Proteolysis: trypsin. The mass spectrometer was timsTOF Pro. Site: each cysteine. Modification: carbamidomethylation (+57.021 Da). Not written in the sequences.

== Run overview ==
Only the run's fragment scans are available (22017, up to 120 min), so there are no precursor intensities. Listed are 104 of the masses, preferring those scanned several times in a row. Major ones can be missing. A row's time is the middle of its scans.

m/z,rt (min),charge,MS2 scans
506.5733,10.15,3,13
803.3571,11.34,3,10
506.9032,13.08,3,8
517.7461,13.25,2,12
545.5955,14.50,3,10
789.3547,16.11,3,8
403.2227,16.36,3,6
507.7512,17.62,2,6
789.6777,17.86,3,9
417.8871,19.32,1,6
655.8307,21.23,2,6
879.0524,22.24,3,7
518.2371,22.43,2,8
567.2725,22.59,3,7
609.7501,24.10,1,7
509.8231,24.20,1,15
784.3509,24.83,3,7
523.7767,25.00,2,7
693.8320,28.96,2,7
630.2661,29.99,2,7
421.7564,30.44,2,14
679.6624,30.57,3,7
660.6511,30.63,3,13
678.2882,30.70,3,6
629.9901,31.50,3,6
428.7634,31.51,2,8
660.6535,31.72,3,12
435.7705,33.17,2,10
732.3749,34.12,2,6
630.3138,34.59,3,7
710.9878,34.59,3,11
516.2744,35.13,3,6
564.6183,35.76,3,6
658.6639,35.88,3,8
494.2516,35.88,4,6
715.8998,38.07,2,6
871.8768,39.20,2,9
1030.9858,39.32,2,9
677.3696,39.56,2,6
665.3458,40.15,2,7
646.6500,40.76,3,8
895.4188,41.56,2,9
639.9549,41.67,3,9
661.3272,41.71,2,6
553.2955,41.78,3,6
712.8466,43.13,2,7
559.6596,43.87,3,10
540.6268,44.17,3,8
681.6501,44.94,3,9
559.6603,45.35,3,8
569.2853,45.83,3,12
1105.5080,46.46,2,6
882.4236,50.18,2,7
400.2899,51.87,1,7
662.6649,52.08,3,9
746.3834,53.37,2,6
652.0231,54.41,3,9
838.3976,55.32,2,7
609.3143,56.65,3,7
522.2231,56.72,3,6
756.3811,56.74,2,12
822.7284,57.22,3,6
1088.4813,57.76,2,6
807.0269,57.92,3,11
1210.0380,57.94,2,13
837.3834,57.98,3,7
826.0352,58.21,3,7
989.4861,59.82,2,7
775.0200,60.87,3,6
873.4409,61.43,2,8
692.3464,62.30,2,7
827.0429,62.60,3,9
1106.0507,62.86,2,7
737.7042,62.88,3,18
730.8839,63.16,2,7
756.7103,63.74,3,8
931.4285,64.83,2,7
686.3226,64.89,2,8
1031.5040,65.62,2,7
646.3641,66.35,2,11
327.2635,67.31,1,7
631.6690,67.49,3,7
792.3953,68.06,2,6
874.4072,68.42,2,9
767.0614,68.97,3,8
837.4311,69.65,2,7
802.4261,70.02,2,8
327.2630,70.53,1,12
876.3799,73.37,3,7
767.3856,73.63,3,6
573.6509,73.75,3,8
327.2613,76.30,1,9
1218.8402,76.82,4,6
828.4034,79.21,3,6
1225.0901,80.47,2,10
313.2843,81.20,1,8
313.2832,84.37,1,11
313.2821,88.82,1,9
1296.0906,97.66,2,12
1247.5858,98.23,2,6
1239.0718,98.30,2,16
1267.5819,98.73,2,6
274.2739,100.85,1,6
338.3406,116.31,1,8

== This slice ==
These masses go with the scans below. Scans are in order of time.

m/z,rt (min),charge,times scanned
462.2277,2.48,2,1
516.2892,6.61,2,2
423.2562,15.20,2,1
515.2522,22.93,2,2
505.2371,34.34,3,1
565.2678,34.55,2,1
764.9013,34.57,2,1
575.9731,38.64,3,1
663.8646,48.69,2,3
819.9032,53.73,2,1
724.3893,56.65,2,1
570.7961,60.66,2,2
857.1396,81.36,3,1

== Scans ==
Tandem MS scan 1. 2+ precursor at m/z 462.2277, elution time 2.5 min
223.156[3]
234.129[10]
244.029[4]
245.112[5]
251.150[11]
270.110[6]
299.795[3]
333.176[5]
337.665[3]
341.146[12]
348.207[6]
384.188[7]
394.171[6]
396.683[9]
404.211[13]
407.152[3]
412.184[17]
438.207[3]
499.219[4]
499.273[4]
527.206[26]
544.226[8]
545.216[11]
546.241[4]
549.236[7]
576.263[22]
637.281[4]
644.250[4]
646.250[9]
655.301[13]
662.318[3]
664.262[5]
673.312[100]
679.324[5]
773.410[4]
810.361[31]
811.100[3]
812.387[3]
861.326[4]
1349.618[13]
What each peak is: y3 at 333.176 | y4 at 404.211 | y6 at 576.263 | y7 at 673.312 | y8 at 810.361 | b2 at 251.150 | b3 at 348.207 | b7 at 662.318 | y2-NH3 at 245.112 | y7-H2O at 655.301 | y8-H2O(2+) at 396.683 | a2 at 223.156 | internal-PGD at 270.110 | internal-PGDA at 341.146 | internal-PGDAA at 412.184 | internal-PGDAAD at 527.206
Candidate sequences: {"IHPGDAADK": 0.99}

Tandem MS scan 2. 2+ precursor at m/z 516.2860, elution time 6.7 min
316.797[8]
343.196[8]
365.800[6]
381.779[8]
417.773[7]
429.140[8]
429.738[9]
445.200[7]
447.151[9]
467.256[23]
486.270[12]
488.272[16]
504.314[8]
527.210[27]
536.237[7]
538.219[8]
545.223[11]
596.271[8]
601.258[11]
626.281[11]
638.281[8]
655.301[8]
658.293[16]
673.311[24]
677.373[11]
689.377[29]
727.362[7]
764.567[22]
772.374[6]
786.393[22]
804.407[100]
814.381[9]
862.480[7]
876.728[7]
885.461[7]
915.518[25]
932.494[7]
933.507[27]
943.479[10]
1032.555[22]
What each peak is: y7 at 689.377 | y8 at 804.407 | y9 at 932.494 | b3 at 343.196 | b7 at 673.311 | b8 at 772.374 | b9 at 885.461 | y8-H2O at 786.393 | b7-H2O at 655.301
Candidate sequences: {"VKDEGGSVLK": 0.99}

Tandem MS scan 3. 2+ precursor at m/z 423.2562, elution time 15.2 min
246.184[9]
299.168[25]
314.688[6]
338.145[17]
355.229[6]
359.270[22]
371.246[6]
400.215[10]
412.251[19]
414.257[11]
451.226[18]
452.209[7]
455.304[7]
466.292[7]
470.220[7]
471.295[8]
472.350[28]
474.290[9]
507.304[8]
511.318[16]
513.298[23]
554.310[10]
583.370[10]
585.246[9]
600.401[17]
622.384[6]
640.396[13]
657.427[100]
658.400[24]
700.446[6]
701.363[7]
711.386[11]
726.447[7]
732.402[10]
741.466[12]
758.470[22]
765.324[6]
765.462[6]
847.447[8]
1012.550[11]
What each peak is: y2 at 246.184 | y3 at 359.270 | y4 at 472.350 | y5 at 600.401 | y6 at 657.427 | y7 at 758.470 | y5-NH3 at 583.370 | y6-NH3 at 640.396 | b5-NH3 at 470.220 | precursor-H2O(2+) at 414.257
Candidate sequences: {"STGQIIVK": 0.99}

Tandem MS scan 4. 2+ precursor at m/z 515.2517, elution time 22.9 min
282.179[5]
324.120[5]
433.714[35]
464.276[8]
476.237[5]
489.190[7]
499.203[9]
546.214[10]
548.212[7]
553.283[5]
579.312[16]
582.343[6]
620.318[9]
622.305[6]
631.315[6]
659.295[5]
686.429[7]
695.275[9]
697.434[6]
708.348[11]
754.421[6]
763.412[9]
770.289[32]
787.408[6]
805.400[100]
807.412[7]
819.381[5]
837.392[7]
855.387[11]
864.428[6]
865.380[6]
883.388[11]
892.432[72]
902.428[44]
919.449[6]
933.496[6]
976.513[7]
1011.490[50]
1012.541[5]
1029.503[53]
What each peak is: y5 at 579.312 | y6 at 708.348 | y7 at 805.400 | y8 at 892.432 | b8 at 883.388 | b6-H2O at 695.275 | b8-H2O at 865.380 | a8 at 855.387 | internal-PEDF at 489.190 | internal-PEDFG at 546.214 | internal-PEDFGI at 659.295
Candidate sequences: {"HSPEDFGIK": 0.99}

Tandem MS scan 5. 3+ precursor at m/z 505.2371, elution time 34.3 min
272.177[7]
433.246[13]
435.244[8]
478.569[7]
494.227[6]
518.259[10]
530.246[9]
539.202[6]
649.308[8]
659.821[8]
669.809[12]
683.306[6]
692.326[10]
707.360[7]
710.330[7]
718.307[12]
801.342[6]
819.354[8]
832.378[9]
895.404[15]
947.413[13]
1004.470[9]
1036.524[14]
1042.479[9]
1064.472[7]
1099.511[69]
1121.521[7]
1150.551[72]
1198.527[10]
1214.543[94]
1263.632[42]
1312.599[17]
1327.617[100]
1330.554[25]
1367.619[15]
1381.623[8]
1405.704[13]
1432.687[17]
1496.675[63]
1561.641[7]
What each peak is: y4 at 433.246 | y6 at 649.308 | y9 at 1099.511 | y10 at 1214.543 | y11 at 1327.617 | b11 at 1367.619 | y5-H2O at 530.246 | y11-CH4SO at 1263.632 | a2 at 272.177
Candidate sequences: {"WIDM(ox)RFTDTQGK": 0.98}

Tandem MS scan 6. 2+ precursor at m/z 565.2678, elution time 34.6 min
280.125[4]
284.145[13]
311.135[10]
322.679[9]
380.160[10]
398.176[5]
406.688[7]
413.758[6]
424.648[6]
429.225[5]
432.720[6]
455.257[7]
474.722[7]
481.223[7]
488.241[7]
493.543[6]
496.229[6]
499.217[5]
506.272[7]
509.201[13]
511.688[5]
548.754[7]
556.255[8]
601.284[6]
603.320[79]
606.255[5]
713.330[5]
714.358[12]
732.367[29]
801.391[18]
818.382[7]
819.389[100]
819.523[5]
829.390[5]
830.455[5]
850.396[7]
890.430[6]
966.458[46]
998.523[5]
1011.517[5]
What each peak is: y4 at 506.272 | y5 at 603.320 | y6 at 732.367 | y7 at 819.389 | y8 at 966.458 | b2 at 311.135 | b3 at 398.176 | y6-H2O at 714.358 | y7-H2O at 801.391 | y8-H2O(2+) at 474.722 | b3-H2O at 380.160 | b4-H2O at 509.201 | b5-H2O at 606.255 | precursor-H2O(2+) at 556.255
Candidate sequences: {"YFSEPYPAR": 0.99}

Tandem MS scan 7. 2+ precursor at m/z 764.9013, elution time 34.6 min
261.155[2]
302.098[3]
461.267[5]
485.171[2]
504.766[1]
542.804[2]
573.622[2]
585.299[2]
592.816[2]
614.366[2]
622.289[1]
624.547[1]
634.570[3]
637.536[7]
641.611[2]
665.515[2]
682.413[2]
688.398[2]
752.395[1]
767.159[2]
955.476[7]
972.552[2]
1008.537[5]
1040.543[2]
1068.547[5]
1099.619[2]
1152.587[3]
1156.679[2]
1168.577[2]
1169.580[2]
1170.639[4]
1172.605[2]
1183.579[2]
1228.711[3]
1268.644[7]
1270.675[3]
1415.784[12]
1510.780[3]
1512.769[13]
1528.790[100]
What each peak is: y2 at 261.155 | y4 at 461.267 | y6 at 688.398 | y9 at 972.552 | y11 at 1156.679 | y12(2+) at 614.366 | b3 at 302.098 | b10 at 955.476 | b11 at 1068.547 | b12 at 1169.580 | b12(2+) at 585.299 | b13 at 1268.644 | b12-NH3 at 1152.587 | a11 at 1040.543
Candidate sequences: {"DADAALGRANITVNK": 0.99}

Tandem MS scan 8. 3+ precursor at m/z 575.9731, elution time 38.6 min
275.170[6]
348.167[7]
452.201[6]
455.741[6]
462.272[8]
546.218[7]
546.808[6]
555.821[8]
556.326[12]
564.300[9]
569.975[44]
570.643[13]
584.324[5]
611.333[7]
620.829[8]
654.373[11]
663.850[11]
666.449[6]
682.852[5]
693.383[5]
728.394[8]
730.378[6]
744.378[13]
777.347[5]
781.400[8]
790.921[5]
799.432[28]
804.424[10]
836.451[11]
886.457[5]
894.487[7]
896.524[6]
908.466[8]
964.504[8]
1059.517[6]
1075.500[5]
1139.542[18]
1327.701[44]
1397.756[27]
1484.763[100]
What each peak is: y3 at 275.170 | y8 at 744.378 | y11(2+) at 555.821 | y13(2+) at 663.850 | y14 at 1397.756 | y15 at 1484.763 | y16(2+) at 799.432 | y11-H2O(2+) at 546.808 | y12-H2O(2+) at 611.333 | y16-NH3(2+) at 790.921 | b9-H2O at 964.504 | b16-H2O(2+) at 781.400 | precursor-H2O(3+) at 569.975
Candidate sequences: {"QLSASEPLRVPSDAAGK": 0.90}

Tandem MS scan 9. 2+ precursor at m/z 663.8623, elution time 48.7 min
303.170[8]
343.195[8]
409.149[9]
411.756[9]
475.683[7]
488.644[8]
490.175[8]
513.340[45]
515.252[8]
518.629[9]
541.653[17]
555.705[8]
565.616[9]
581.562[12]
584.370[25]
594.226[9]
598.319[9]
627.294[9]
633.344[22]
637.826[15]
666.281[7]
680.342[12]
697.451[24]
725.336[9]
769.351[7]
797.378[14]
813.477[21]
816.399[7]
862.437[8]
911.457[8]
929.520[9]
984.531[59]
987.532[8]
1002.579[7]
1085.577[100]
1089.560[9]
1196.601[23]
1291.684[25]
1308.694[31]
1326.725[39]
What each peak is: y5 at 513.340 | y6 at 584.370 | y7 at 697.451 | y10 at 984.531 | y11 at 1085.577 | b3 at 343.195 | b5 at 515.252 | b9 at 911.457 | y12-NH3 at 1196.601 | y12-H2O(2+) at 598.319 | b7-H2O at 725.336 | b8-NH3 at 797.378 | precursor at 1326.725
Candidate sequences: {"LQTGDDLAPGVLK": 0.99}

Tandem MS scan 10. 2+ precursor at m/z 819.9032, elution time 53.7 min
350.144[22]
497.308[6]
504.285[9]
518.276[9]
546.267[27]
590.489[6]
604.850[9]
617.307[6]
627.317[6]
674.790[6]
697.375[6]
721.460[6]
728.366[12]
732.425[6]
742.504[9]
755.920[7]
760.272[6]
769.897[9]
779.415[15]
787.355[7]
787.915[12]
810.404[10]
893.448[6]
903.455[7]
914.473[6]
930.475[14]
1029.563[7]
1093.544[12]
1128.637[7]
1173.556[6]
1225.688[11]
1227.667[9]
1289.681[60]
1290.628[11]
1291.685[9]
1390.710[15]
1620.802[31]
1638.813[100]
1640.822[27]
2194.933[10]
What each peak is: y4 at 504.285 | y7 at 893.448 | y9 at 1093.544 | y11 at 1289.681 | y12 at 1390.710 | b3 at 350.144 | b5 at 546.267 | y9-CH4SO at 1029.563 | y10-CH4SO at 1128.637 | y11-CH4SO at 1225.688 | b6-H2O at 627.317 | b7-H2O at 728.366 | precursor-CH4SO(2+) at 787.915 | precursor at 1638.813
Candidate sequences: {"(pyro)-QHTPVVTEIM(ox)PLM(ox)K": 0.70, "another sequence or form": 0.30}

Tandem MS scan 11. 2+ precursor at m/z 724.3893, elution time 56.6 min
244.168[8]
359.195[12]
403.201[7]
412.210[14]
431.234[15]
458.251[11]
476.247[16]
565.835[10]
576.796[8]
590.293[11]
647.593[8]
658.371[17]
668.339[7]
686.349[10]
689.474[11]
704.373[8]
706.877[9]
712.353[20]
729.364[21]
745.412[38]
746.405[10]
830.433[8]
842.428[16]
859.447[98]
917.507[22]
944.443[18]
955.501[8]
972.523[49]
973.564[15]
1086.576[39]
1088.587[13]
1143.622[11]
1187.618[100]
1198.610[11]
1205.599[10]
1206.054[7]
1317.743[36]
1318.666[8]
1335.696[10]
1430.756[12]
What each peak is: y2 at 244.168 | y3 at 359.195 | y4 at 458.251 | y6 at 658.371 | y7 at 745.412 | y8 at 859.447 | y9 at 972.523 | y10 at 1086.576 | y11 at 1187.618 | b4 at 476.247 | y8-NH3 at 842.428 | y9-NH3 at 955.501 | b6-NH3 at 686.349
Candidate sequences: {"IFTNINSSIVDPK": 0.99}

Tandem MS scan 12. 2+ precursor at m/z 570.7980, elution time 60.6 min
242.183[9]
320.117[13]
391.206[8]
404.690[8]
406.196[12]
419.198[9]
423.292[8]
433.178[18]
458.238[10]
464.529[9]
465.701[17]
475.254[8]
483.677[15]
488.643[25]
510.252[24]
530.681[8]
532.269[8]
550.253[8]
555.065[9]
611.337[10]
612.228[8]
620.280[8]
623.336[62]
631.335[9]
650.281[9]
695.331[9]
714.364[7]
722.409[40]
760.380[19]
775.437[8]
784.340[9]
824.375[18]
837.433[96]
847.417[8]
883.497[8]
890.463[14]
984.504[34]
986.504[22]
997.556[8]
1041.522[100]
What each peak is: y4 at 510.252 | y5 at 623.336 | y6 at 722.409 | y7 at 837.433 | y8 at 984.504 | y9 at 1041.522 | b4 at 419.198 | b6 at 631.335 | internal-LYE at 406.196 | internal-FDVL at 475.254
Candidate sequences: {"VGFDVLYEAK": 0.99}

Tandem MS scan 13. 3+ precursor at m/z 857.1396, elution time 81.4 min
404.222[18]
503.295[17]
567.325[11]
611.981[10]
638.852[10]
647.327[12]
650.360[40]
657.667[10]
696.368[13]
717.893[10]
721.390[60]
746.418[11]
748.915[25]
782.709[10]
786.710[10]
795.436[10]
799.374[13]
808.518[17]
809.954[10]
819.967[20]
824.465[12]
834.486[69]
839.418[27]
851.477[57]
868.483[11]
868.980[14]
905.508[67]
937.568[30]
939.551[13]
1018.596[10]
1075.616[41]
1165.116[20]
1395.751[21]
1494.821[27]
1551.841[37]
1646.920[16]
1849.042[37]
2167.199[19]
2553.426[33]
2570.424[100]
What each peak is: y4 at 404.222 | y5 at 503.295 | y6 at 650.360 | y7 at 721.390 | y8 at 834.486 | y9 at 905.508 | y10 at 1018.596 | y11 at 1075.616 | y15(2+) at 717.893 | b8 at 808.518 | b9 at 937.568 | b15 at 1494.821 | b16 at 1551.841 | b18(2+) at 868.483 | b19 at 1849.042 | b17-H2O at 1646.920 | b17-NH3(2+) at 824.465 | precursor-NH3(3+) at 851.477 | b18(2+) iso1 at 868.980
Candidate sequences: {"LKPGVTLVEPTSGNTGIALAFVAASR": 0.90}

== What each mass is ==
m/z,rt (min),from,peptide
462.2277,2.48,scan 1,IHPGDAADK
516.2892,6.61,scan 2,VKDEGGSVLK
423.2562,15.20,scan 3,STGQIIVK
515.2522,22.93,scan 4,HSPEDFGIK
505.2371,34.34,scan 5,WIDM(ox)RFTDTQGK
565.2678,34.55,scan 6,YFSEPYPAR
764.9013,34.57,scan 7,DADAALGRANITVNK
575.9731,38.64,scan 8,QLSASEPLRVPSDAAGK
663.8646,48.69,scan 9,LQTGDDLAPGVLK
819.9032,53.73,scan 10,(pyro)-QHTPVVTEIM(ox)PLM(ox)K (uncertain)
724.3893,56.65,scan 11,IFTNINSSIVDPK
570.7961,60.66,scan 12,VGFDVLYEAK
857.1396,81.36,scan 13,LKPGVTLVEPTSGNTGIALAFVAASR